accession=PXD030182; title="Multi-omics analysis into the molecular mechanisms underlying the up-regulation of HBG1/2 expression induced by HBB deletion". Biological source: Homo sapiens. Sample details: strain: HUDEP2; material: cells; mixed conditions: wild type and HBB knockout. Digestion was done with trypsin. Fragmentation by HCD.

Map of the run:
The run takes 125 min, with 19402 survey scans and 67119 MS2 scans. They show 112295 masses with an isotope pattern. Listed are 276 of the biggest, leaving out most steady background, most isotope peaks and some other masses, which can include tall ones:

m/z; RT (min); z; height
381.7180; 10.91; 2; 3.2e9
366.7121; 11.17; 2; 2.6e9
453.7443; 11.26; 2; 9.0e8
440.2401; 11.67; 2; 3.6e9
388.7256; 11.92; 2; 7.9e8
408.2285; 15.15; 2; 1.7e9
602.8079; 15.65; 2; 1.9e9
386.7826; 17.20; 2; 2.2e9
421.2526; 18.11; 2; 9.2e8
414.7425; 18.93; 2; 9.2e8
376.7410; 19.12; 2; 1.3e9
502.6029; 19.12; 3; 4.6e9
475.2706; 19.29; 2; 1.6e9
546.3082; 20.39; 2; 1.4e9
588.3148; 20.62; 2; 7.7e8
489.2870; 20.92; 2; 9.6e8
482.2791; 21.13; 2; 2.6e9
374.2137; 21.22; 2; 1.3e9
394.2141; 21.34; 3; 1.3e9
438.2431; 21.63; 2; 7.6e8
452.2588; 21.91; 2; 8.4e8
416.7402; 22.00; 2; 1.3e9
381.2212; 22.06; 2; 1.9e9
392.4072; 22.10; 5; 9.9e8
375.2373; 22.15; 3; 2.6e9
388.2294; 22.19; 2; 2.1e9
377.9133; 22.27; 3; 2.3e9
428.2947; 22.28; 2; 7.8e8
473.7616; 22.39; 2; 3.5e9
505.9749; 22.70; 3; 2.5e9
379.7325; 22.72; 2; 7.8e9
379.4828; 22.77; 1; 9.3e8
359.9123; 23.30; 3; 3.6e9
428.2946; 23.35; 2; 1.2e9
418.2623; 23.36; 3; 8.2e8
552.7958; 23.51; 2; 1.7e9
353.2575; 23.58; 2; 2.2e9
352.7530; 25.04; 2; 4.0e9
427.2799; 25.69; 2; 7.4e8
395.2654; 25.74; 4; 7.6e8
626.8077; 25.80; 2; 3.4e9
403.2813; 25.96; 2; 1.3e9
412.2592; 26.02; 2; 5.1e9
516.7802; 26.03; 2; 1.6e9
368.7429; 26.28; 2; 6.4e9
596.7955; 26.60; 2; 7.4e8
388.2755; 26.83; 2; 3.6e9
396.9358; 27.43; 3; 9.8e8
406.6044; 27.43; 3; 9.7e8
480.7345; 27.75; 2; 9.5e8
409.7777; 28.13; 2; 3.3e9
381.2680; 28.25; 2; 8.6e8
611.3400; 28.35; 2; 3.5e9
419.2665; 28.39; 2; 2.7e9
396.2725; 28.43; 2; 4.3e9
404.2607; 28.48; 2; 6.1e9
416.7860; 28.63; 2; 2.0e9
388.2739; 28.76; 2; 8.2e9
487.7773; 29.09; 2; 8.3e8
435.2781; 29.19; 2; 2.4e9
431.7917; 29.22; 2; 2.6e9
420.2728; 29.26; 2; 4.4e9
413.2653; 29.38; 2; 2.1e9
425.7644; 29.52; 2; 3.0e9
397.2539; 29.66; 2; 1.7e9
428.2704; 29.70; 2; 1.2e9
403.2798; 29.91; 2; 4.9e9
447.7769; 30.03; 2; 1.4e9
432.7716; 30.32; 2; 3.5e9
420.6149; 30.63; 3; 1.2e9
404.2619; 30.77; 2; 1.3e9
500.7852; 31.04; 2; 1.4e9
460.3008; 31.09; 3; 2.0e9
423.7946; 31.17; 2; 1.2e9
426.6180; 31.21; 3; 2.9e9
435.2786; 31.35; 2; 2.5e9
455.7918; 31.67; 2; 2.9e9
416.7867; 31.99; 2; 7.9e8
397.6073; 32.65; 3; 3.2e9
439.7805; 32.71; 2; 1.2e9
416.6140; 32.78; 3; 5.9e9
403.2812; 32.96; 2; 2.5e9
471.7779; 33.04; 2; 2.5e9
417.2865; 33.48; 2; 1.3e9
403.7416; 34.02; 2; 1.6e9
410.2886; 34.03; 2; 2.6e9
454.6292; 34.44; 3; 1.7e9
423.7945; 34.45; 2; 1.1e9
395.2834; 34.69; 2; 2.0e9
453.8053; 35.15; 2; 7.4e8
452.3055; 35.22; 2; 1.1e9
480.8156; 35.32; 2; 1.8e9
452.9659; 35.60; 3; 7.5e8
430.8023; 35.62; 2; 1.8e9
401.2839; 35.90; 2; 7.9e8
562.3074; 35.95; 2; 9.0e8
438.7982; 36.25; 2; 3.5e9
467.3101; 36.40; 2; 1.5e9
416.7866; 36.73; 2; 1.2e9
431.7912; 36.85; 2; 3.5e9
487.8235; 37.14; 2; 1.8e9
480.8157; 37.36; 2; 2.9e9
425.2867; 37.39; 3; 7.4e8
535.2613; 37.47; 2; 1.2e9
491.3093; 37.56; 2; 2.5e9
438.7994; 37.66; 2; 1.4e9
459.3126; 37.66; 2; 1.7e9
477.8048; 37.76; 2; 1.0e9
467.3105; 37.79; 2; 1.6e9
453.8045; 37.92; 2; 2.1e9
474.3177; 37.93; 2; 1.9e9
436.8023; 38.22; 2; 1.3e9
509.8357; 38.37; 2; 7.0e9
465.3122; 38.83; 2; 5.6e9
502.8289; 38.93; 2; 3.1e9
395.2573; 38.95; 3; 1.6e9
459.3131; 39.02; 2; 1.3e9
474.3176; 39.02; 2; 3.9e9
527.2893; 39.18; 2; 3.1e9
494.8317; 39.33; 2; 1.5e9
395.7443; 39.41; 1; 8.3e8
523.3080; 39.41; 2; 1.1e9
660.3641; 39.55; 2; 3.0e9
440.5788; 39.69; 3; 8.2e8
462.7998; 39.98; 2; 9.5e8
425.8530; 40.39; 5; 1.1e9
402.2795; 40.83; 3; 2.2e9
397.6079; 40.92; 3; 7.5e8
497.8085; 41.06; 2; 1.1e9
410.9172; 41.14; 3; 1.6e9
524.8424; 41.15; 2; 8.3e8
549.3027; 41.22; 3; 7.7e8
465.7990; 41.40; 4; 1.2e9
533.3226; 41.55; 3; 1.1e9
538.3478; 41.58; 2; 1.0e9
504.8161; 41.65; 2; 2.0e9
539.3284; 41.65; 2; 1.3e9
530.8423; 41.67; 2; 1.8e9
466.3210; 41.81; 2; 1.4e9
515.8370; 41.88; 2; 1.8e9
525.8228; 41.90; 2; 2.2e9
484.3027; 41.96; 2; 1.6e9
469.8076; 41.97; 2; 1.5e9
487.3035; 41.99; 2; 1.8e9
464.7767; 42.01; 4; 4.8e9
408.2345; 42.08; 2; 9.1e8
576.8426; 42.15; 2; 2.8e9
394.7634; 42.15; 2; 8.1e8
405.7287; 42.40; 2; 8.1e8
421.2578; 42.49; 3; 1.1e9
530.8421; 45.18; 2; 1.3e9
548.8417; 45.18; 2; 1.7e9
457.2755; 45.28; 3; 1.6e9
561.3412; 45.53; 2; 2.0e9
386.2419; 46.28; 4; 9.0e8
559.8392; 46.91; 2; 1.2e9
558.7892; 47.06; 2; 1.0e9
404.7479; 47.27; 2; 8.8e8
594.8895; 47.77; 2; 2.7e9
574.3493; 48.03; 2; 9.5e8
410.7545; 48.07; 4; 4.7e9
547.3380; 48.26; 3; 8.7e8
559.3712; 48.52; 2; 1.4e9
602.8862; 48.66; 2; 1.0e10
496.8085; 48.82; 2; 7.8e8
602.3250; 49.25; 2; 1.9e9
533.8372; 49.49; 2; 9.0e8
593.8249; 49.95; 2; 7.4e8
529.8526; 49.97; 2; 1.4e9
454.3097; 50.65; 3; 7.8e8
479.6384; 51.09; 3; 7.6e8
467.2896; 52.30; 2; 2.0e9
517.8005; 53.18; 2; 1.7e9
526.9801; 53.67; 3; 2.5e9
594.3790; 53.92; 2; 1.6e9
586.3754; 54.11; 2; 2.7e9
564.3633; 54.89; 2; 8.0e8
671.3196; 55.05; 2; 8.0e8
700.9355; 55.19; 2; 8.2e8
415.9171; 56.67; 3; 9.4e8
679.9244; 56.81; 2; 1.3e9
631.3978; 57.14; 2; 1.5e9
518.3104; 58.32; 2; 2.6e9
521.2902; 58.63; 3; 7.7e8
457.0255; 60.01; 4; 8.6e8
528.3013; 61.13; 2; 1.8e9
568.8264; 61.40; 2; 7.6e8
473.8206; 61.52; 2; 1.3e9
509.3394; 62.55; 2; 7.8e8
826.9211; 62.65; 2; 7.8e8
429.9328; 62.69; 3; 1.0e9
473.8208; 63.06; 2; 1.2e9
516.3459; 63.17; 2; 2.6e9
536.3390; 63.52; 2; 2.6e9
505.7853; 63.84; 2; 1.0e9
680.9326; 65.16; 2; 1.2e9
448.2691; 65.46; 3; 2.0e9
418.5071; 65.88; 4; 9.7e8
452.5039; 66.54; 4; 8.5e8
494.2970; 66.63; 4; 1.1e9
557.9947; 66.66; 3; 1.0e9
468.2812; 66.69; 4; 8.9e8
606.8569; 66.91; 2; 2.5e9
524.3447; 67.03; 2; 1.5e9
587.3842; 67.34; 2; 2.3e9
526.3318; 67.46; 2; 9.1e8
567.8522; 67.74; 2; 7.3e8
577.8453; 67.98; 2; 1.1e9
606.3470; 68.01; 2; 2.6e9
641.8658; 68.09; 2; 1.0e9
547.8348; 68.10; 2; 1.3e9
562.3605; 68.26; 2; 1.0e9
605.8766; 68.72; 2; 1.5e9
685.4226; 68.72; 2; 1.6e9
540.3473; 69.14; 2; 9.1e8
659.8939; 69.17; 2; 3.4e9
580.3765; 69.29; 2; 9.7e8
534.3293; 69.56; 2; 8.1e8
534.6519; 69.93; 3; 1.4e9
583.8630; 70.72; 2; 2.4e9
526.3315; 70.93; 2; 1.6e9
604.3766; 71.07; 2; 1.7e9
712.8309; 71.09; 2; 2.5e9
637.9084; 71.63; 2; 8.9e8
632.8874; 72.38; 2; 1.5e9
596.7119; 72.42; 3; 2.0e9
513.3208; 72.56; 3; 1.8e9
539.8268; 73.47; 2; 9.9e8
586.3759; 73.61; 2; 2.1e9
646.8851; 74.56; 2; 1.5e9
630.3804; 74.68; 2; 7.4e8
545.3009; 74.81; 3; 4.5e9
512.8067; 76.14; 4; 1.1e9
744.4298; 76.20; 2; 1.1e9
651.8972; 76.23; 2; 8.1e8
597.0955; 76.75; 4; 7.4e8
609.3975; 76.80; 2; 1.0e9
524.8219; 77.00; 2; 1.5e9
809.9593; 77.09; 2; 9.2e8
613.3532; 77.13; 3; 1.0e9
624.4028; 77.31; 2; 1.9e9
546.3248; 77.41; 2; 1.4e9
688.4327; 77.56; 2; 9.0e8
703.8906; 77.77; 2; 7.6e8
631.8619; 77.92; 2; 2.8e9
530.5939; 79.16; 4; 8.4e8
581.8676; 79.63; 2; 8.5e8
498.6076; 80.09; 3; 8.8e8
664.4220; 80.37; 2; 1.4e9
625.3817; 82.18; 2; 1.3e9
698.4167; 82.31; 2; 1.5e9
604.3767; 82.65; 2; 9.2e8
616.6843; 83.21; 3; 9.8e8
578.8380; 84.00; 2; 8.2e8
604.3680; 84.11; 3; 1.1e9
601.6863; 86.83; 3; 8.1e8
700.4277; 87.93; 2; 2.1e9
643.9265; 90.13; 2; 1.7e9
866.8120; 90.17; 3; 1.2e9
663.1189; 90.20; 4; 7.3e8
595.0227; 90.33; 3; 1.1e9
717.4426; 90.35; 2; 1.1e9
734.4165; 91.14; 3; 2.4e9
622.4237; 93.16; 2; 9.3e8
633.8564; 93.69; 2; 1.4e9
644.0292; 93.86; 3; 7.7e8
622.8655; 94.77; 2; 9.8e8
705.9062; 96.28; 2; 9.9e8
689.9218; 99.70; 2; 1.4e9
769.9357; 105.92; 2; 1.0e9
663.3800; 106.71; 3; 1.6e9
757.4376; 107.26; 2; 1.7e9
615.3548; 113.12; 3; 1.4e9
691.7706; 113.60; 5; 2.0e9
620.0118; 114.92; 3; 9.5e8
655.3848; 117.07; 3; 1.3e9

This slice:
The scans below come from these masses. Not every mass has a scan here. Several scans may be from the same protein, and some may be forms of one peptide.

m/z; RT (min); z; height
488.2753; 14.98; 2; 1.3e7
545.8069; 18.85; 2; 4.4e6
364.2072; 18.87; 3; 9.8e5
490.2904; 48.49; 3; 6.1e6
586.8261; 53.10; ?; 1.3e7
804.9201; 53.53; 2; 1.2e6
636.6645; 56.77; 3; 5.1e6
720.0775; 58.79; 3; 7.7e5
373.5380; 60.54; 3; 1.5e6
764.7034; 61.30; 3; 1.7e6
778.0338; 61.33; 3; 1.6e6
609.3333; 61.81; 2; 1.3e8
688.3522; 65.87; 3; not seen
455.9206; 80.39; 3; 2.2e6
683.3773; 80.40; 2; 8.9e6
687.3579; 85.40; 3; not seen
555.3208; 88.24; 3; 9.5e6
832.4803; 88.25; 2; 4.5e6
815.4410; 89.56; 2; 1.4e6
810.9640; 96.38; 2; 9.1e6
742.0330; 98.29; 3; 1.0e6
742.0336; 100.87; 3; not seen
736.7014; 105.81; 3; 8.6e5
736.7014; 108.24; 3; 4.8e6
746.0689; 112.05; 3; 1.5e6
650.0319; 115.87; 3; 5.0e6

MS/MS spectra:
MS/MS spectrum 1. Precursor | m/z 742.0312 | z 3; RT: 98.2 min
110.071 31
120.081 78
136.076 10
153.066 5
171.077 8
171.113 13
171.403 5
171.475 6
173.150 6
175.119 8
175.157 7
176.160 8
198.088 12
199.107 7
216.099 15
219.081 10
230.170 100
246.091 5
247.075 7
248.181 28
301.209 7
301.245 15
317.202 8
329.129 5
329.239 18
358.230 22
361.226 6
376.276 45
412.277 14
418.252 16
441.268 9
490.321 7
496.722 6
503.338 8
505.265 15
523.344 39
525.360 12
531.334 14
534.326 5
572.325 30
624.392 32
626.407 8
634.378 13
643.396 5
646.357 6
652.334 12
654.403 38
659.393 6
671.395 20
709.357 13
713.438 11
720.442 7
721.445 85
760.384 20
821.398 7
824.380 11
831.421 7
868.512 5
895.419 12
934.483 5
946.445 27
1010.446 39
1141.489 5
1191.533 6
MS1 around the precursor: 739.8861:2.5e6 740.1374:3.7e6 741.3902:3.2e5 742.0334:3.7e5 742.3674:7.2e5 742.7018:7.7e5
Proposed peptide: [+229.1629]-QM[+15.9949]FGN[+0.9840]ADMNTFPTFK[+229.1629]
How sure: firm, 99%
From: ATP synthase peripheral stalk subunit F6, mitochondrial (ATP5PF, P18859)
Explained peaks: 230.170 intact tag, 721.445 y4, 120.081 F immonium, 376.276 y1, 1010.446 b7, 523.344 y2, 624.392 y3, 946.445 b7-CH4SO, 358.230 b1, 760.384 b5-CH4SO, 505.265 b2, 709.357 b4, 652.334 b3, 895.419 b6, 824.380 b5, 441.268 b2-CH4SO, 831.421 b6-CH4SO, 361.226 y4 2+, 1191.533 b9-CH4SO, 1141.489 b8, 868.512 y5

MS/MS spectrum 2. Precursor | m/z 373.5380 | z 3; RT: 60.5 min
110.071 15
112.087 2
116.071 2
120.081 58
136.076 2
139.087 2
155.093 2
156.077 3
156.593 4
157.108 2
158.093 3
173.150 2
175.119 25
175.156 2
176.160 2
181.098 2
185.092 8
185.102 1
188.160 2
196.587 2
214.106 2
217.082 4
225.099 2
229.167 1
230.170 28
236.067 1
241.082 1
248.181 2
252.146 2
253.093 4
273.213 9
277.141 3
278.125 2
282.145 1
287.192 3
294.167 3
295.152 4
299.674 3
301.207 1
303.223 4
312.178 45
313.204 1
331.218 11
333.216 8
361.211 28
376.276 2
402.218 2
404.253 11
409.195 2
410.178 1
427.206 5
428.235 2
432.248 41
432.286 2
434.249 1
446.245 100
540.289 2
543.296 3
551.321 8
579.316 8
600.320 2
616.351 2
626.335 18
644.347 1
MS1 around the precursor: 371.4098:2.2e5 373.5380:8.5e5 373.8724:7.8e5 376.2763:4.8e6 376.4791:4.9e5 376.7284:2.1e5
Proposed peptide: [+229.1629]-MAFLDHR
How sure: firm, 99%
From: Exportin-T (XPOT, O43592)
Explained peaks: 120.081 F immonium, 312.178 y2, 432.248 b2, 361.211 b1, 230.170 intact tag, 175.119 y1, 110.071 H immonium, 404.253 a2, 333.216 a1, 579.316 b3, 551.321 a3, 427.206 y3, 156.593 y2 2+, 253.093 int. DH, 295.152 y2-NH3, 158.093 y1-NH3, 294.167 y2-H2O, 112.087 R-NH3 immonium, 540.289 y4, 225.099 int. DH-CO, 157.108 y1-H2O, 409.195 y3-H2O, 214.106 y3 2+, 410.178 y3-NH3

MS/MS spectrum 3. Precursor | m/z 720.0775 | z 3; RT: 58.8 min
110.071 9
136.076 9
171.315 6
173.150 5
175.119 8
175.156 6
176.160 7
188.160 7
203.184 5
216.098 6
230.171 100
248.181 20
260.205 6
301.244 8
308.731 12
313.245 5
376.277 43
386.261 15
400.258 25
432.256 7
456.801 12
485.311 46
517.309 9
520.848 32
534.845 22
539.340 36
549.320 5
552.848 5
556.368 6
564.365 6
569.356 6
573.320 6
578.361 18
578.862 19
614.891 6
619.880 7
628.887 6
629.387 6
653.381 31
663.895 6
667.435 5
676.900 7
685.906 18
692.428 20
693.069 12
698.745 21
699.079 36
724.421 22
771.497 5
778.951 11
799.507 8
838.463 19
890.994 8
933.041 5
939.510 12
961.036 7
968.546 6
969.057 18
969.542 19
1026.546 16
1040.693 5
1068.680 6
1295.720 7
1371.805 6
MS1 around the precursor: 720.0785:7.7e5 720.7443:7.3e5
Proposed peptide: [+229.1629]-M[+15.9949]K[+229.1629]ELGVSTNANYK[+229.1629]
How sure: firm, 99%
From: Ubiquitin-like domain-containing CTD phosphatase 1 (UBLCP1, Q8WVY7)
Explained peaks: 230.171 intact tag, 376.277 y1, 539.340 y2, 699.079 precursor-CH4SO 3+ isotope, 653.381 y3, 724.421 y4, 698.745 precursor-CH4SO 3+, 838.463 y5, 1026.546 y7, 939.510 y6, 517.309 b5 2+, 136.076 Y immonium, 799.507 b3-CH4SO, 432.256 b3 2+, 1295.720 y10, 1068.680 b6-CH4SO

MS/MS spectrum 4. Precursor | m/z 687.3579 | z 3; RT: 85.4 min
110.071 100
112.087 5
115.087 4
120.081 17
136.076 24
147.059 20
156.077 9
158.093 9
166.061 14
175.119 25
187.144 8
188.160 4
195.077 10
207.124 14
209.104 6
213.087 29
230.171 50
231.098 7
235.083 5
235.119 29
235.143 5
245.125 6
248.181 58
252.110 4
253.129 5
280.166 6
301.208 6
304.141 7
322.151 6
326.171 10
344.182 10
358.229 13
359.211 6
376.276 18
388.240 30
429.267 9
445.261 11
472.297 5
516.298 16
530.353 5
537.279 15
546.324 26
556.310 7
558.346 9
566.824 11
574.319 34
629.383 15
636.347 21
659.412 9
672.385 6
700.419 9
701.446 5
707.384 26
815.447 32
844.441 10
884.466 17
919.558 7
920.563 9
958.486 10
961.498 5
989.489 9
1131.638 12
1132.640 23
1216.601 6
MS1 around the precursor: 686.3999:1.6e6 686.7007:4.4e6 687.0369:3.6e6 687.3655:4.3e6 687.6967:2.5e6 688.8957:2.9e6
Proposed peptide: [+229.1629]-QASLADC[+71.0371]LNHAVGFASR
How sure: good, 90%
From: Exportin-T (XPOT, O43592)
Explained peaks: 110.071 H immonium, 230.171 intact tag, 815.447 b6, 707.384 y7, 175.119 y1, 636.347 y6, 120.081 F immonium, 516.298 b3, 537.279 y5, 629.383 b4, 358.229 b1, 844.441 y8, 958.486 y9, 700.419 b5, 429.267 b2, 158.093 y1-NH3, 989.489 b7, 245.125 y2-NH3, 112.087 R-NH3 immonium, 961.498 a7

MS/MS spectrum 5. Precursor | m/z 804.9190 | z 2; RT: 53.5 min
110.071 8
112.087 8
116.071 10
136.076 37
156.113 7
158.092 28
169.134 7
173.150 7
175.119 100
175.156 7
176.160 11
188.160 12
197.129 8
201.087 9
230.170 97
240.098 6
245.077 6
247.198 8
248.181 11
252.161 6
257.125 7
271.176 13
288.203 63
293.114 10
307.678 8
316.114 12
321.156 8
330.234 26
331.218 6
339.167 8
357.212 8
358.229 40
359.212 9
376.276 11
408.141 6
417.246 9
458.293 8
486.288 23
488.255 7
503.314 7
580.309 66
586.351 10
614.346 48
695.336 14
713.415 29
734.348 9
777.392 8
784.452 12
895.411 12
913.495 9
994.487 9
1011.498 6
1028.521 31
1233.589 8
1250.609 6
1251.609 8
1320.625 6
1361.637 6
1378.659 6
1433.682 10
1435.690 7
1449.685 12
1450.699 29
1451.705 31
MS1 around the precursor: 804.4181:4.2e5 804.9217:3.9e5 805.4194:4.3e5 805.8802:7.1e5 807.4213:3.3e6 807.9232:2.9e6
Proposed peptide: [+229.1629]-QQQVAEDYELR via the M+1 peak
How sure: firm, 99%
From: Centrobin (CNTROB, Q8N137)
Explained peaks: 175.119 y1, 230.170 intact tag, 580.309 y4, 288.203 y2, 614.346 b3, 358.229 b1, 136.076 Y immonium, 1028.521 b7, 713.415 b4, 158.092 y1-NH3, 330.234 a1, 486.288 b2, 695.336 y5, 271.176 y2-NH3, 895.411 y7, 784.452 b5, 316.114 int. AED, 586.351 a3, 293.114 int. YE, 913.495 b6, 417.246 y3, 201.087 int. AE, 994.487 y8, 458.293 a2, 1251.609 y10 isotope, 339.167 y5-H2O 2+, 112.087 R-NH3 immonium, 257.125 int. QQ, 408.141 int. EDY, 1320.625 b9, 1250.609 y10, 245.077 int. ED, 1011.498 b7-NH3

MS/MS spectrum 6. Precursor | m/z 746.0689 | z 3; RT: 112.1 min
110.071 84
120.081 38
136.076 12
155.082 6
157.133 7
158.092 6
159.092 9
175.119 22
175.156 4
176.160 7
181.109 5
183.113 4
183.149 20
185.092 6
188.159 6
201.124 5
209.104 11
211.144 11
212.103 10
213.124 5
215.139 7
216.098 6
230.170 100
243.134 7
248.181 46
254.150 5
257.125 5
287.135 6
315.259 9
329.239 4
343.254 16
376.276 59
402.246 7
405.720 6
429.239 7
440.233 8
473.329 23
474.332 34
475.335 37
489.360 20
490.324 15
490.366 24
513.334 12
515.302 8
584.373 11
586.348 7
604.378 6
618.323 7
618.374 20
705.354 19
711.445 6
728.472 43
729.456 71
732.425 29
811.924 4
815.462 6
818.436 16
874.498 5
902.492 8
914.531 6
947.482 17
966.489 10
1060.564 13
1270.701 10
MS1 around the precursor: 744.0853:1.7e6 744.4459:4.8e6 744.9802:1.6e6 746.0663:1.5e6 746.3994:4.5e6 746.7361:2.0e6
Proposed peptide: [+229.1629]-IFQNM[+15.9949]SPLLELSSENLR
How sure: firm, 99%
From: Importin-11 (IPO11, Q9UI26)
Explained peaks: 230.170 intact tag, 120.081 F immonium, 732.425 b4, 175.119 y1, 705.354 y6, 947.482 y8, 343.254 b1, 818.436 y7, 490.324 b2, 1060.564 y9, 966.489 b6, 1270.701 y11, 315.259 a1, 902.492 b6-CH4SO, 402.246 y3, 618.323 y5, 158.092 y1-NH3, 815.462 b5-CH4SO

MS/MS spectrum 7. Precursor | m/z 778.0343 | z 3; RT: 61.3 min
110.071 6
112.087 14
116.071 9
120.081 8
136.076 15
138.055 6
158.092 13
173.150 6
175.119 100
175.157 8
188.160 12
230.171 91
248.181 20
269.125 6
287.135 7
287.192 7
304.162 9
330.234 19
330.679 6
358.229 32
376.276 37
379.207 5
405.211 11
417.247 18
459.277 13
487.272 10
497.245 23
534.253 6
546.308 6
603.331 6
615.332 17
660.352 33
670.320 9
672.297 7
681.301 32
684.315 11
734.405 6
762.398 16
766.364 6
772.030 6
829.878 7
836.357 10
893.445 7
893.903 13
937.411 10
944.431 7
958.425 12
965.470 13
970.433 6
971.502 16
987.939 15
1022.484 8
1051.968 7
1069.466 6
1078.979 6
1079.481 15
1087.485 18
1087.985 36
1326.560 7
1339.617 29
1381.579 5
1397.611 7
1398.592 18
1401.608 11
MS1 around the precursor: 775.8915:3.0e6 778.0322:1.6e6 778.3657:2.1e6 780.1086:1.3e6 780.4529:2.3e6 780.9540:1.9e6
Proposed peptide: [+229.1629]-QTSGGPVDASSEYQQELER plus a sodium ion in place of a proton (+21.982 Da), site not determined
How sure: good, 90%
From: ATP synthase peripheral stalk subunit F6, mitochondrial (ATP5PF, P18859)
Explained peaks: 175.119 y1, 230.171 intact tag, 660.352 b5, 358.229 b1, 1339.617 y11, 330.234 a1, 417.247 y3, 987.939 y18 2+, 136.076 Y immonium, 112.087 R-NH3 immonium, 893.903 y16 2+, 459.277 b2, 965.470 y7, 158.092 y1-NH3, 937.411 y17 2+, 304.162 y2, 287.135 y2-NH3, 772.030 precursor-H2O 3+, 546.308 b3, 603.331 b4

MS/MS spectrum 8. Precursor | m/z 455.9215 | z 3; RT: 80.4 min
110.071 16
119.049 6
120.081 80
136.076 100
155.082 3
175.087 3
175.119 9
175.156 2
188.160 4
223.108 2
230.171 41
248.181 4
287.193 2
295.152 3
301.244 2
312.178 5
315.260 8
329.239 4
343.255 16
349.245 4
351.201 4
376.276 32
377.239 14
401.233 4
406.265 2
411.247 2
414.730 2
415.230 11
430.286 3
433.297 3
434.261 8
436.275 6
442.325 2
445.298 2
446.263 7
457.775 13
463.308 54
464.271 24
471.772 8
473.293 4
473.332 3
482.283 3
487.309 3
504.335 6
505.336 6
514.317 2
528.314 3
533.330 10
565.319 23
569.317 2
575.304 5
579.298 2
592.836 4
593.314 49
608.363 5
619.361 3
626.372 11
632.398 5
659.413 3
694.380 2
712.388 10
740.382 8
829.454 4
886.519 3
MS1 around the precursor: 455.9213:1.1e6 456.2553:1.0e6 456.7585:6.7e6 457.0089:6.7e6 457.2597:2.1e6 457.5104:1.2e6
Proposed peptide: [+229.1629]-FSEFYSK[+229.1629]
How sure: firm, 99%
From: Ubiquitin-like domain-containing CTD phosphatase 1 (UBLCP1, Q8WVY7)
Explained peaks: 136.076 Y immonium, 120.081 F immonium, 463.308 y2, 593.314 b3, 230.171 intact tag, 376.276 y1, 464.271 b2, 565.319 a3, 377.239 b1, 626.372 y3, 712.388 a4, 740.382 b4, 446.263 b2-H2O, 436.275 a2, 575.304 b3-H2O, 608.363 y3-H2O, 349.245 a1, 445.298 y2-H2O
Likely interfering peptide: [+229.1629]-RWEQLLEASAVHR (4+, m/z 456.76): 175.119 y1, 312.178 y2, 411.247 y3, 482.283 y4, 569.317 y5, 829.454 b4

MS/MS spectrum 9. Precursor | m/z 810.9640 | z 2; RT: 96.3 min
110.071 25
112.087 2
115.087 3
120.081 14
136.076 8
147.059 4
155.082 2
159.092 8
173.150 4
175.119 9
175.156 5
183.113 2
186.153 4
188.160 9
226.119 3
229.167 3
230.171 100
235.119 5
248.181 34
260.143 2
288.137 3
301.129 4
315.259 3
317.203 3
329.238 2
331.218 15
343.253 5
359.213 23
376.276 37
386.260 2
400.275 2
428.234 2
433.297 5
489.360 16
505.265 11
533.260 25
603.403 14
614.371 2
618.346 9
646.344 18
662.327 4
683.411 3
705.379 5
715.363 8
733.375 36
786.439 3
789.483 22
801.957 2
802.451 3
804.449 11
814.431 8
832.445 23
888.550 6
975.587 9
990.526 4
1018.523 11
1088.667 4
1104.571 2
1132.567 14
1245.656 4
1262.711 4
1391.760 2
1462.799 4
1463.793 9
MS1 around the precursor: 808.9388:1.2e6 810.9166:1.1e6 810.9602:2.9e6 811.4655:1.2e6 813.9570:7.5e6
Proposed peptide: [+229.1629]-EC[+71.0371]LSVWNIK[+229.1629]
How sure: good, 90%
From: Nucleolar protein 11 (NOL11, Q9H8H0)
Explained peaks: 230.171 intact tag, 376.276 y1, 733.375 b4, 533.260 b2, 832.445 b5, 359.213 b1, 789.483 y4, 646.344 b3, 489.360 y2, 331.218 a1, 603.403 y3, 1132.567 b7, 505.265 a2, 1018.523 b6, 804.449 a5, 618.346 a3, 975.587 y6, 715.363 b4-H2O, 159.092 W immonium, 814.431 b5-H2O, 888.550 y5, 705.379 a4, 301.129 int. WN, 1088.667 y7, 1262.711 y8, 1245.656 b8, 990.526 a6, 288.137 int. C[+71.0371]L, 802.451 precursor-NH3 2+, 260.143 int. C[+71.0371]L-CO, 1104.571 a7, 801.957 precursor-H2O 2+

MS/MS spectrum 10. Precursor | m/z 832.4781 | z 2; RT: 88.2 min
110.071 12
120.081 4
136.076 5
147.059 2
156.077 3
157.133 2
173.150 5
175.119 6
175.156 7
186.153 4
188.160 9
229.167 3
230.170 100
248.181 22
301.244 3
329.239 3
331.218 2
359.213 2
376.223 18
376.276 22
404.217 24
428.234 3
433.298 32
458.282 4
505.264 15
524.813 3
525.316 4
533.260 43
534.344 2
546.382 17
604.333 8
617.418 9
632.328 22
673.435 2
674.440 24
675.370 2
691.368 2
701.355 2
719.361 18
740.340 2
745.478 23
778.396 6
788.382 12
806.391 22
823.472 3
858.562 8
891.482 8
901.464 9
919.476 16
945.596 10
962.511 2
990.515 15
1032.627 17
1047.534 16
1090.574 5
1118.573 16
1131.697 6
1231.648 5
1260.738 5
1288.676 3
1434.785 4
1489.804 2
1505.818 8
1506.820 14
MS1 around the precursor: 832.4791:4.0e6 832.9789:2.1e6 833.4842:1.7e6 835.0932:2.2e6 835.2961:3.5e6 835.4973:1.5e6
Proposed peptide: [+229.1629]-C[+71.0371]EVSSLAGALGK[+229.1629]
How sure: good, 90%
From: Nucleolar protein 11 (NOL11, Q9H8H0)
Explained peaks: 230.170 intact tag, 533.260 b2, 433.298 y2, 404.217 b1, 674.440 y5, 745.478 y6, 632.328 b3, 806.391 b5, 376.276 y1, 719.361 b4, 376.223 a1, 546.382 y3, 1032.627 y9, 1047.534 b8, 919.476 b6, 1118.573 b9, 505.264 a2, 990.515 b7, 788.382 b5-H2O, 945.596 y8, 901.464 b6-H2O, 617.418 y4, 604.333 a3, 891.482 a6, 858.562 y7, 1131.697 y10, 778.396 a5, 1231.648 b10, 1260.738 y11, 1090.574 a9, 1288.676 b11, 823.472 precursor-H2O 2+, 691.368 a4, 701.355 b4-H2O

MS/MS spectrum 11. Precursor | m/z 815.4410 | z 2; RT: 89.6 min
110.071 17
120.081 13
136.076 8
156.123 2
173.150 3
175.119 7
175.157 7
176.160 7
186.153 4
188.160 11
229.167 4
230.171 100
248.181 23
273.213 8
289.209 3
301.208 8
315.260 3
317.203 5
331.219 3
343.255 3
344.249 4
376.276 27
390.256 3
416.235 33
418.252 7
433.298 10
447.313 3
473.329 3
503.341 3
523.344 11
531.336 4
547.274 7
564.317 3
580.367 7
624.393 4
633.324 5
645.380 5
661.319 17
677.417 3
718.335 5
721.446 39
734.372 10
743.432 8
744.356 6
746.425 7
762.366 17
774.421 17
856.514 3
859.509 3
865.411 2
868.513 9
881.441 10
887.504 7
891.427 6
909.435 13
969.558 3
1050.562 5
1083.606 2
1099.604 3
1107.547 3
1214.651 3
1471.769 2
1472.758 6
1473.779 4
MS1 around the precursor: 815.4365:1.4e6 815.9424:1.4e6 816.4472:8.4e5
Compared with scan 1, the neutral mass is about 594.20 Da lighter. Recurring here: scan 1's y1, y2, y3, y4 and y5. Shifted by that mass: that scan's b6 to 301.208 (b1 here), b7 to 416.235 (b2 here), b8 to 547.274 (b3 here).
Proposed peptide: [+229.1629]-ADMNTFPTFK[+229.1629]
How sure: firm, 99%
From: ATP synthase peripheral stalk subunit F6, mitochondrial (ATP5PF, P18859)
Explained peaks: 230.171 intact tag, 721.446 y4, 416.235 b2, 376.276 y1, 762.366 b5, 661.319 b4, 120.081 F immonium, 909.435 b6, 523.344 y2, 734.372 a5, 881.441 a6, 868.513 y5, 273.213 a1, 301.208 b1, 547.274 b3, 744.356 b5-H2O, 891.427 b6-H2O, 633.324 a4, 624.393 y3, 969.558 y6, 1214.651 y8, 1083.606 y7

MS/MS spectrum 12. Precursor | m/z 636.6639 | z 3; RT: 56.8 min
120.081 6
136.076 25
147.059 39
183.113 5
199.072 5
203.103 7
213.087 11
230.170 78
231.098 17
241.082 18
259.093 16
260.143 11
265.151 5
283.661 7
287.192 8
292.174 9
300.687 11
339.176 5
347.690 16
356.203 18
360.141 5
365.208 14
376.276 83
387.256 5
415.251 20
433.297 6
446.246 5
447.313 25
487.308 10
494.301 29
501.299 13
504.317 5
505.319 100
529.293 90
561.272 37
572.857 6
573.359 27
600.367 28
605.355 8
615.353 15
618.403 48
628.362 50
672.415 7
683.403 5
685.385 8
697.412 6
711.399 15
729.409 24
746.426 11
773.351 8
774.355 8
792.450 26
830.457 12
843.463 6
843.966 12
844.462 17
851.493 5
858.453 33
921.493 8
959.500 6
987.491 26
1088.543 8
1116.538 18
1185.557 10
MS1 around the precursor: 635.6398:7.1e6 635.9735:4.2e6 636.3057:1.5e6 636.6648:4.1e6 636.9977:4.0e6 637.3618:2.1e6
Proposed peptide: [+229.1629]-GQNVTEEEC[+71.0371]LEK[+229.1629]
How sure: good, 90%
From: Glycolipid transfer protein (GLTP, Q9NZD2)
Explained peaks: 505.319 y2, 529.293 b3, 376.276 y1, 230.170 intact tag, 628.362 b4, 618.403 y3, 858.453 b6, 600.367 a4, 792.450 y4, 987.491 b7, 729.409 b5, 415.251 b2, 241.082 int. EE-H2O, 1116.538 b8, 231.098 int. TE, 259.093 int. EE, 711.399 b5-H2O, 501.299 a3, 830.457 a6, 213.087 int. TE-H2O, 487.308 y2-H2O, 287.192 b1, 921.493 y5, 1088.543 a8, 203.103 int. TE-CO, 959.500 a7, 387.256 a2, 360.141 int. TEE

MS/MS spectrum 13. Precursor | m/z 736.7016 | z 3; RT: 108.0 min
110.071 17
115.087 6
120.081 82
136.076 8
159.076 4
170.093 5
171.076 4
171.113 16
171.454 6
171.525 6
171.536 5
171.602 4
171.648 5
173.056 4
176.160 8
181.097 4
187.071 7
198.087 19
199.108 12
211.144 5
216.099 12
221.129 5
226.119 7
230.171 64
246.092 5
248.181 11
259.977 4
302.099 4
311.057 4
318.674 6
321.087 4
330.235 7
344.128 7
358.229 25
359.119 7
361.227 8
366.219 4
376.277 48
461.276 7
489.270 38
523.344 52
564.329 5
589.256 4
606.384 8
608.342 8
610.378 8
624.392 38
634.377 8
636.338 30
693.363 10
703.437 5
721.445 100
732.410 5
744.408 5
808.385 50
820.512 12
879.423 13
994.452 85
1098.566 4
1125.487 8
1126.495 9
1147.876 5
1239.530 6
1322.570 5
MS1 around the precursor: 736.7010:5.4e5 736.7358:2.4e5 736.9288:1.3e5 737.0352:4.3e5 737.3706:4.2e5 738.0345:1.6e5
Compared with scan 1, the neutral mass is about 15.99 Da lighter. The peaks in common include that scan's b1, y1, y2, y3, y4 and y4 2+. Moved by the same mass: scan 1's b2 to 489.270, b3 to 636.338, b4 to 693.363, b5 to 808.385, b6 to 879.423.
Proposed peptide: [+229.1629]-QMFGN[+0.9840]ADMNTFPTFK[+229.1629]
How sure: firm, 99%
From: ATP synthase peripheral stalk subunit F6, mitochondrial (ATP5PF, P18859)
Explained peaks: 721.445 y4, 994.452 b7, 120.081 F immonium, 230.171 intact tag, 523.344 y2, 808.385 b5, 376.277 y1, 489.270 b2, 624.392 y3, 636.338 b3, 358.229 b1, 198.087 int. NT-H2O, 171.113 int. PT-CO, 879.423 b6, 199.108 int. PT, 216.099 int. NT, 693.363 b4, 1126.495 b8 isotope, 1125.487 b8, 361.227 y4 2+, 608.342 a3, 606.384 y3-H2O, 330.235 a1, 461.276 a2, 359.119 int. GN[+0.9840]AD, 187.071 int. N[+0.9840]A, 1239.530 b9, 1322.570 b10-H2O, 246.092 int. MN, 703.437 y4-H2O, 181.097 int. PT-H2O, 173.056 int. GN[+0.9840], 302.099 int. N[+0.9840]AD, 159.076 int. N[+0.9840]A-CO

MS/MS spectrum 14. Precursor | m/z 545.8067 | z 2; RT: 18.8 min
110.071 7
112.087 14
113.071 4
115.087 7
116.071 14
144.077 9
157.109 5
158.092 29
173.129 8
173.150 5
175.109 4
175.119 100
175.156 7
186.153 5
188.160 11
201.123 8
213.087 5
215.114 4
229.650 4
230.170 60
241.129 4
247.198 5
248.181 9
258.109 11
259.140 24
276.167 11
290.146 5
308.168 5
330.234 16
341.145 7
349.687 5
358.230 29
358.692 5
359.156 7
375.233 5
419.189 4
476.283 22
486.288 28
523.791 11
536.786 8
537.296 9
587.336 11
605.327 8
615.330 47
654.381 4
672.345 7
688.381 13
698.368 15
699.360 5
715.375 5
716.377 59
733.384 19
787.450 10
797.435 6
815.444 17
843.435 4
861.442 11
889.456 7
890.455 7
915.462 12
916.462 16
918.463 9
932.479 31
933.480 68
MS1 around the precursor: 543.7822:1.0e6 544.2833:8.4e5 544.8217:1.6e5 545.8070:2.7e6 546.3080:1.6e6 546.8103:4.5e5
Proposed peptide: [+229.1629]-QQETVTR
How sure: firm, 99%
From: Centrobin (CNTROB, Q8N137)
Explained peaks: 175.119 y1, 230.170 intact tag, 716.377 b4, 615.330 b3, 158.092 y1-NH3, 358.230 b1, 486.288 b2, 259.140 y2-NH3, 476.283 y4, 733.384 y6, 815.444 b5, 330.234 a1, 698.368 b4-H2O, 112.087 R-NH3 immonium, 688.381 a4, 276.167 y2, 258.109 int. QE, 587.336 a3, 787.450 a5, 537.296 precursor-NH3 2+, 173.129 int. TV-CO, 605.327 y5, 201.123 int. TV, 341.145 int. QET-H2O, 359.156 int. QET, 797.435 b5-H2O, 715.375 y6-H2O, 375.233 y3, 157.109 y1-H2O

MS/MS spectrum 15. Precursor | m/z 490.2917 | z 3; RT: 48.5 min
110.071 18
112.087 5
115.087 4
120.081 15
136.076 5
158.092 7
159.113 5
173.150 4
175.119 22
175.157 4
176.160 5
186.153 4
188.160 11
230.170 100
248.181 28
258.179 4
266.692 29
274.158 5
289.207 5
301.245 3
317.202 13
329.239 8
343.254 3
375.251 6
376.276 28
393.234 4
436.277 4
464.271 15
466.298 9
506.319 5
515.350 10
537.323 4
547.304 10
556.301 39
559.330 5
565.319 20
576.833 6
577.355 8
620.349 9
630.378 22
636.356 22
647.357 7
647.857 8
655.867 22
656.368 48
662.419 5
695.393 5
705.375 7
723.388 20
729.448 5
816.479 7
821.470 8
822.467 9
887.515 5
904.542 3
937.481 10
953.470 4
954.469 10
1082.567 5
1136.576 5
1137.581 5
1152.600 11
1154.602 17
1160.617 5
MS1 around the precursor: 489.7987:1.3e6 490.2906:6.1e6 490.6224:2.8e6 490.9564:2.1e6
Proposed peptide: [+229.1629]-SFTASVDRK[+229.1629]
How sure: firm, 99%
From: Nucleolar protein 11 (NOL11, Q9H8H0)
Explained peaks: 230.170 intact tag, 266.692 y2 2+, 376.276 y1, 630.378 y3-NH3, 636.356 b4, 565.319 b3, 723.388 b5, 464.271 b2, 120.081 F immonium, 317.202 b1, 937.481 b7, 515.350 y2-NH3, 816.479 y5-NH3, 705.375 b5-H2O, 576.833 y8 2+, 112.087 R-NH3 immonium, 887.515 y6-NH3, 289.207 a1, 695.393 a5, 729.448 y4-NH3, 436.277 a2, 258.179 y2-NH3 2+, 537.323 a3, 904.542 y6

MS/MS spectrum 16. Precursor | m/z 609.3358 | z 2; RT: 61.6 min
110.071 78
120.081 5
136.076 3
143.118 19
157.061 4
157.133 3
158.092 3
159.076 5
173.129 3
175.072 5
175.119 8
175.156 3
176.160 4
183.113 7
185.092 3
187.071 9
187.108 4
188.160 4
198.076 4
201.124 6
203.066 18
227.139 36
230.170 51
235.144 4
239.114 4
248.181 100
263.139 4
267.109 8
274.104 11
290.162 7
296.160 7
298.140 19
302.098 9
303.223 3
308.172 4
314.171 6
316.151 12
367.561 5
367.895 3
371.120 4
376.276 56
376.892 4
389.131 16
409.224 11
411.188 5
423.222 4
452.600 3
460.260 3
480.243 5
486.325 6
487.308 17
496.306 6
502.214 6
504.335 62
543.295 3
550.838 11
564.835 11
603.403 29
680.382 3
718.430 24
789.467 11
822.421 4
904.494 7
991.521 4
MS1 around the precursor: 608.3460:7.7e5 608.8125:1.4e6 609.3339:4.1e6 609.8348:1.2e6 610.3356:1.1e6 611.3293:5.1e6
Proposed peptide: [+42.0106]-ALSDADVQK[+229.1629]
How sure: firm, 99%
From: V-type proton ATPase subunit E 1 (ATP6V1E1, P36543)
Explained peaks: 504.335 y2, 376.276 y1, 230.170 intact tag, 227.139 b2, 603.403 y3, 718.430 y4, 298.140 int. LSD-H2O, 487.308 y2-NH3, 389.131 int. SDAD, 316.151 int. LSD, 274.104 int. SDA, 789.467 y5, 302.098 int. DAD, 296.160 b3-H2O, 904.494 y6, 486.325 y2-H2O, 314.171 b3, 411.188 b4-H2O, 991.521 y7

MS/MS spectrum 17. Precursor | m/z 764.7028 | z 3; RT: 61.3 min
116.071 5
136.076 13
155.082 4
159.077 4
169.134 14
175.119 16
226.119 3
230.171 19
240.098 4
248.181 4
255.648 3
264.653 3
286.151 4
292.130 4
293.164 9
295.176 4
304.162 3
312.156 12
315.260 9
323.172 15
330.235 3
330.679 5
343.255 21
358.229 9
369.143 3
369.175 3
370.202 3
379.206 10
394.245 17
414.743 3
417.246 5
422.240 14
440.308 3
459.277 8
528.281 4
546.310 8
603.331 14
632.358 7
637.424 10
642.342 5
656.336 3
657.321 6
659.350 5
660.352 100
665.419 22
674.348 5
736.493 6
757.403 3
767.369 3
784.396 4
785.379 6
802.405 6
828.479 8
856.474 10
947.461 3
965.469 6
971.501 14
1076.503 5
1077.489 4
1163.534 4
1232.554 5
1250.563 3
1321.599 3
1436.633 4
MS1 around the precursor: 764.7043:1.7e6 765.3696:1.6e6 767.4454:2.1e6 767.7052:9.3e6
Proposed peptide: none found

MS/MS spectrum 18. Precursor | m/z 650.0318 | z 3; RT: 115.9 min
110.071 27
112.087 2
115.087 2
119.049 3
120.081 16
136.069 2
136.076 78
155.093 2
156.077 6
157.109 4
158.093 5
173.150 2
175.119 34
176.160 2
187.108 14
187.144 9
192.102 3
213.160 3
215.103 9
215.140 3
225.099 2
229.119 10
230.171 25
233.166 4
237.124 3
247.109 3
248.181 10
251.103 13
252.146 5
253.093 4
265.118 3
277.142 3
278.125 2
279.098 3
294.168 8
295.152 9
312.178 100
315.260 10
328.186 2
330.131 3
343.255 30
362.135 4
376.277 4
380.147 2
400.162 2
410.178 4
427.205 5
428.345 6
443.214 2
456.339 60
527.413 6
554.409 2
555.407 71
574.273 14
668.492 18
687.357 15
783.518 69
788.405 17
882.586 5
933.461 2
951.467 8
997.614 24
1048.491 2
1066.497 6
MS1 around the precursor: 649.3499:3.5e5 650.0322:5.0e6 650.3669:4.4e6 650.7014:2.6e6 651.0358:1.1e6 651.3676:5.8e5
Proposed peptide: [+229.1629]-LLVLDVDYTLFDHR
How sure: firm, 99%
From: Ubiquitin-like domain-containing CTD phosphatase 1 (UBLCP1, Q8WVY7)
Explained peaks: 312.178 y2, 136.076 Y immonium, 555.407 b3, 783.518 b5, 456.339 b2, 175.119 y1, 343.255 b1, 110.071 H immonium, 230.171 intact tag, 997.614 b7, 668.492 b4, 788.405 y6, 120.081 F immonium, 687.357 y5, 574.273 y4, 187.108 int. DV-CO, 251.103 int. DY-CO, 229.119 int. LD, 315.260 a1, 295.152 y2-NH3, 187.144 int. TL-CO, 215.103 int. DV, 294.168 y2-H2O, 951.467 y7, 428.345 a2, 1066.497 y8, 527.413 a3, 427.205 y3, 158.093 y1-NH3, 882.586 b6, 253.093 int. DH, 410.178 y3-NH3, 157.109 y1-H2O, 362.135 int. DYT-H2O, 215.140 int. TL, 265.118 int. YT, 279.098 int. DY, 213.160 int. LV, 237.124 int. YT-CO, 247.109 int. YT-H2O, 330.131 int. DVD, 933.461 y7-H2O, 380.147 int. DYT, 112.087 R-NH3 immonium, 328.186 int. VLD, 1048.491 y8-H2O, 443.214 int. LDVD, 225.099 int. DH-CO, 400.162 int. FDH

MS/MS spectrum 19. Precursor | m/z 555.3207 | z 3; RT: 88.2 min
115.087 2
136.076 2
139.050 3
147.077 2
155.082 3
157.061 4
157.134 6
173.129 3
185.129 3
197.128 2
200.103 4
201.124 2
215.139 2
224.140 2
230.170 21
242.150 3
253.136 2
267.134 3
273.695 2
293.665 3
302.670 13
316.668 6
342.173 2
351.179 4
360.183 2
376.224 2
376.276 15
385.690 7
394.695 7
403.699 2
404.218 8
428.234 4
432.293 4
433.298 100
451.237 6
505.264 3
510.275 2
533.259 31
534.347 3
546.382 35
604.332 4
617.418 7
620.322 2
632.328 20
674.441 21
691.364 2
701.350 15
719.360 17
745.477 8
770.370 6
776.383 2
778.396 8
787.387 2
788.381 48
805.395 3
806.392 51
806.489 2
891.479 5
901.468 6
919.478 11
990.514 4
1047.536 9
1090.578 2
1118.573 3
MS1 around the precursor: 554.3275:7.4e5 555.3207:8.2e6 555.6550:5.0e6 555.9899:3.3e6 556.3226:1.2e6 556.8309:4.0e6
The same neutral mass as scan 10, in a different charge state and at about the same time. Recurring here: scan 10's b8, b9, y1, y2, y3, y4, y5 and y6.
Proposed peptide: [+229.1629]-C[+71.0371]EVSSLAGALGK[+229.1629]
How sure: good, 90%
From: Nucleolar protein 11 (NOL11, Q9H8H0)
Explained peaks: 433.298 y2, 806.392 b5, 788.381 b5-H2O, 546.382 y3, 533.259 b2, 674.441 y5, 230.170 intact tag, 632.328 b3, 719.360 b4, 376.276 y1, 701.350 b4-H2O, 919.478 b6, 1047.536 b8, 778.396 a5, 404.218 b1, 745.477 y6, 617.418 y4, 901.468 b6-H2O, 157.134 int. LA-CO, 891.479 a6, 604.332 a3, 990.514 b7, 200.103 int. AGA, 173.129 int. SL-CO, 505.264 a2, 185.129 int. LA, 242.150 int. LAG, 1118.573 b9, 691.364 a4, 273.695 y3 2+, 201.124 int. SL, 376.224 a1, 1090.578 a9

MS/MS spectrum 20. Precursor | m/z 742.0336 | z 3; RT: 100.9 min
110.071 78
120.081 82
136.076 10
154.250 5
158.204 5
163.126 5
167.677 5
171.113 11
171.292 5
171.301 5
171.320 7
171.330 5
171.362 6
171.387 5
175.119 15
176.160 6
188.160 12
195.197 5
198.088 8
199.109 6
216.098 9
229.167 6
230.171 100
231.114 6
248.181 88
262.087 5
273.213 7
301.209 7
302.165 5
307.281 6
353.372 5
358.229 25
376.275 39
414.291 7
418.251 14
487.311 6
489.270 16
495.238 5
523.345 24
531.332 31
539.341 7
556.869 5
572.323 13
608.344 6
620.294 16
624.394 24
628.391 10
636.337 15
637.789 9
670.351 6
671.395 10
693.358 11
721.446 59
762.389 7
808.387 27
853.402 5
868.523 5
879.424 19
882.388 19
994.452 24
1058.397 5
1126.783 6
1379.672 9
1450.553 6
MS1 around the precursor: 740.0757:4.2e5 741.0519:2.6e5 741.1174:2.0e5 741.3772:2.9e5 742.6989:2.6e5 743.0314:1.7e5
Same precursor as scan 1, but 3 min later. A modification may sit on another residue here, which would move the fragments between the two sites. Recurring here: that scan's b1, y1, y2, y3 and y4.
Proposed peptide: [+229.1629]-QMFGN[+0.9840]ADM[+15.9949]NTFPTFK[+229.1629]
How sure: firm, 99%
From: ATP synthase peripheral stalk subunit F6, mitochondrial (ATP5PF, P18859)
Explained peaks: 230.171 intact tag, 120.081 F immonium, 721.446 y4, 376.275 y1, 808.387 b5, 358.229 b1, 624.394 y3, 994.452 b7, 523.345 y2, 879.424 b6, 489.270 b2, 636.337 b3, 693.358 b4, 608.344 a3

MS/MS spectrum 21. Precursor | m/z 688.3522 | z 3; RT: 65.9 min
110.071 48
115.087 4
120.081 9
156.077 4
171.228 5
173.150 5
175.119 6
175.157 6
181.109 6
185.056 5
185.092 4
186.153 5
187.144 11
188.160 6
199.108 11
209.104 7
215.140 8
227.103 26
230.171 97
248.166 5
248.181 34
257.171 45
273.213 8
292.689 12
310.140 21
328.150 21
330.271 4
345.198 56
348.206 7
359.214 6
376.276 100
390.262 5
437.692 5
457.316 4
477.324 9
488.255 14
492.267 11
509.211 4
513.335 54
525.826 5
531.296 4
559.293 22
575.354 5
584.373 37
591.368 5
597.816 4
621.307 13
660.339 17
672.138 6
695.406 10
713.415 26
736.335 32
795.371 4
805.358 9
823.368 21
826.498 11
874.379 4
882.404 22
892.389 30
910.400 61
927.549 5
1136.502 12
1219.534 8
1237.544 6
Proposed peptide: [+229.1629]-N[+0.9840]FEDSSPETLEAHK[+229.1629]
How sure: firm, 99%
From: Importin-11 (IPO11, Q9UI26)
Explained peaks: 376.276 y1, 230.171 intact tag, 910.400 b6, 345.198 b1, 513.335 y2, 110.071 H immonium, 257.171 y2 2+, 584.373 y3, 736.335 b4, 892.389 b6-H2O, 227.103 int. PE, 713.415 y4, 882.404 a6, 823.368 b5, 310.140 int. PET-H2O, 328.150 int. PET, 621.307 b3, 1136.502 b8, 292.689 y3 2+, 187.144 int. TL-CO, 492.267 b2, 826.498 y5, 199.108 int. PE-CO, 695.406 y4-H2O, 805.358 b5-H2O, 120.081 F immonium, 1219.534 b9-H2O, 215.140 int. TL, 209.104 int. AH, 348.206 y4-H2O 2+, 181.109 int. AH-CO, 1237.544 b9, 927.549 y6, 795.371 a5, 185.092 int. SP

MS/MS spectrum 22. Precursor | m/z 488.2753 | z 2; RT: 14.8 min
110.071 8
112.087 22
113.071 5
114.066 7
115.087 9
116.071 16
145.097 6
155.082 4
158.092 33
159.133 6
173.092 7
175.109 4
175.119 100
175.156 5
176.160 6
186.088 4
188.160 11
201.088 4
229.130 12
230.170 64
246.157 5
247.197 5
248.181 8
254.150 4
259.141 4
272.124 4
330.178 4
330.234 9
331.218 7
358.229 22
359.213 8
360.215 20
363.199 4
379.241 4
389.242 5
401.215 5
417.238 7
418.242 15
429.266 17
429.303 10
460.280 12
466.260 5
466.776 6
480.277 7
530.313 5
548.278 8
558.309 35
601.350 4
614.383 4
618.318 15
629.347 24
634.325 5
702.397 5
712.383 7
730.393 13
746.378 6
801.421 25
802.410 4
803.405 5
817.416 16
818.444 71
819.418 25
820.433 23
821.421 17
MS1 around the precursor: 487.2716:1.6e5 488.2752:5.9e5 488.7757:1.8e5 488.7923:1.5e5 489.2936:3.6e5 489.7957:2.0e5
Proposed peptide: [+229.1629]-QAEATAR
How sure: fair, 75%
From: Centrobin (CNTROB, Q8N137), if the peptide is right
Explained peaks: 175.119 y1, 230.170 intact tag, 558.309 b3, 158.092 y1-NH3, 629.347 b4, 112.087 R-NH3 immonium, 358.229 b1, 429.266 b2, 418.242 y4, 618.318 y6, 730.393 b5, 229.130 y2-NH3, 330.234 a1, 173.092 int. AT, 712.383 b5-H2O, 145.097 int. AT-CO, 401.215 y4-NH3, 702.397 a5, 246.157 y2, 530.313 a3, 155.082 int. AT-H2O, 201.088 int. AE, 601.350 a4, 272.124 int. AEA, 330.178 y3-NH3

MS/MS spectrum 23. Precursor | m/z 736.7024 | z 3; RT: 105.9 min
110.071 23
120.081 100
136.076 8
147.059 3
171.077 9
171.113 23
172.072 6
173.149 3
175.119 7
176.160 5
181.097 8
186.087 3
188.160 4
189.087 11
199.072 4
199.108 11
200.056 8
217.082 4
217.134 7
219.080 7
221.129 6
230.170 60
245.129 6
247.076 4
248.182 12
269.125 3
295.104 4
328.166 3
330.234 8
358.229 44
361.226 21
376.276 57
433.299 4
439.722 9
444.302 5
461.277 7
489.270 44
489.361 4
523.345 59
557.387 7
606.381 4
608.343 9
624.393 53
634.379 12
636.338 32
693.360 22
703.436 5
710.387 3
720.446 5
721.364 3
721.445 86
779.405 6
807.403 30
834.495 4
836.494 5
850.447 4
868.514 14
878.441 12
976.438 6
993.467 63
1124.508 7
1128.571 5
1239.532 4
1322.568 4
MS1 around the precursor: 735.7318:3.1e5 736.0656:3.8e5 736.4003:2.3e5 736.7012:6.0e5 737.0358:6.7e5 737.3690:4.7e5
The same precursor as scan 13, but 2 min earlier. A modification may sit on another residue here, which would move the fragments between the two sites. Shared peaks include that scan's b3, b4, b9, y1, y2, y3, y4 and y4 2+.
Proposed peptide: [+229.1629]-QMFGNADMN[+0.9840]TFPTFK[+229.1629]
How sure: firm, 98%
From: ATP synthase peripheral stalk subunit F6, mitochondrial (ATP5PF, P18859)
Explained peaks: 120.081 F immonium, 721.445 y4, 993.467 b7, 230.170 intact tag, 523.345 y2, 376.276 y1, 624.393 y3, 489.270 b2, 358.229 b1, 636.338 b3, 807.403 b5, 171.113 int. PT-CO, 693.360 b4, 361.226 y4 2+, 868.514 y5, 878.441 b6, 189.087 int. N[+0.9840]T-CO, 199.108 int. PT, 608.343 a3, 330.234 a1, 181.097 int. PT-H2O, 461.277 a2, 217.134 int. FP-CO, 219.080 int. DM-CO, 1124.508 b8, 779.405 a5, 976.438 b7-NH3, 172.072 int. GN, 245.129 int. FP, 703.436 y4-H2O, 1239.532 b9, 850.447 a6, 247.076 int. DM, 1322.568 b10-H2O, 199.072 int. N[+0.9840]T-H2O, 606.381 y3-H2O, 217.082 int. N[+0.9840]T, 186.087 int. NA

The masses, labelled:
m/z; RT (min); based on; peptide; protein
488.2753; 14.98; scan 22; [+229.1629]-QAEATAR (uncertain); CNTROB, if the peptide is right
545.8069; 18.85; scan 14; [+229.1629]-QQETVTR; CNTROB
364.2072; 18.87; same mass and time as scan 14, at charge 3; [+229.1629]-QQETVTR; CNTROB
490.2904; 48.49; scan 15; [+229.1629]-SFTASVDRK[+229.1629]; NOL11
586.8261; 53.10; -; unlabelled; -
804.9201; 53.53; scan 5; [+229.1629]-QQQVAEDYELR via the M+1 peak; CNTROB
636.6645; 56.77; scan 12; [+229.1629]-GQNVTEEEC[+71.0371]LEK[+229.1629]; GLTP
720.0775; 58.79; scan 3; [+229.1629]-M[+15.9949]K[+229.1629]ELGVSTNANYK[+229.1629]; UBLCP1
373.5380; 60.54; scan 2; [+229.1629]-MAFLDHR; XPOT
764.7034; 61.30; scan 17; unlabelled; -
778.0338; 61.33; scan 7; [+229.1629]-QTSGGPVDASSEYQQELER + a sodium ion in place of a proton (+21.982 Da) (site open); ATP5PF
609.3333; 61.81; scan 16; [+42.0106]-ALSDADVQK[+229.1629]; ATP6V1E1
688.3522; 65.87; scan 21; [+229.1629]-N[+0.9840]FEDSSPETLEAHK[+229.1629]; IPO11
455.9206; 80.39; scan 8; [+229.1629]-FSEFYSK[+229.1629]; UBLCP1
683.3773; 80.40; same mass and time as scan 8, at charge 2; [+229.1629]-FSEFYSK[+229.1629]; UBLCP1
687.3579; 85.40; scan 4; [+229.1629]-QASLADC[+71.0371]LNHAVGFASR; XPOT
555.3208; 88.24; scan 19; [+229.1629]-C[+71.0371]EVSSLAGALGK[+229.1629]; NOL11
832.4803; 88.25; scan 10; [+229.1629]-C[+71.0371]EVSSLAGALGK[+229.1629]; NOL11
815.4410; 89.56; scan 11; [+229.1629]-ADMNTFPTFK[+229.1629]; ATP5PF
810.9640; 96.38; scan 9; [+229.1629]-EC[+71.0371]LSVWNIK[+229.1629]; NOL11
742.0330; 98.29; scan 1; [+229.1629]-QM[+15.9949]FGN[+0.9840]ADMNTFPTFK[+229.1629]; ATP5PF
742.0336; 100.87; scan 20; [+229.1629]-QMFGN[+0.9840]ADM[+15.9949]NTFPTFK[+229.1629]; ATP5PF
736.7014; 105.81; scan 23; [+229.1629]-QMFGNADMN[+0.9840]TFPTFK[+229.1629]; ATP5PF
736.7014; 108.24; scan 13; [+229.1629]-QMFGN[+0.9840]ADMNTFPTFK[+229.1629]; ATP5PF
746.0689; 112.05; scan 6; [+229.1629]-IFQNM[+15.9949]SPLLELSSENLR; IPO11
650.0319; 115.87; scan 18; [+229.1629]-LLVLDVDYTLFDHR; UBLCP1

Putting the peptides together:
- Scans 1, 7, 11, 13, 20 and 23: 3 peptides of ATP synthase peripheral stalk subunit F6, mitochondrial (ATP5PF, P18859). These scans cover residues 55-73 and 80-94 of its 108 residues.
- Scans 2 and 4: 2 peptides of Exportin-T (XPOT, O43592). These scans cover residues 525-531 and 644-660 of its 962 residues.
- Scans 3, 8 and 18: 3 peptides of Ubiquitin-like domain-containing CTD phosphatase 1 (UBLCP1, Q8WVY7). These scans cover residues 139-152, 194-206 and 239-245 of its 318 residues.
- Scans 5 and 14: 2 peptides of Centrobin (CNTROB, Q8N137). These scans cover residues 274-280 and 514-524 of its 903 residues. Scan 22 may belong here too.
- Scans 6 and 21: 2 peptides of Importin-11 (IPO11, Q9UI26). These scans cover residues 338-351 and 688-704 of its 975 residues.
- Scans 9, 10, 15 and 19: 3 peptides of Nucleolar protein 11 (NOL11, Q9H8H0). These scans cover residues 206-214, 285-293 and 333-344 of its 719 residues.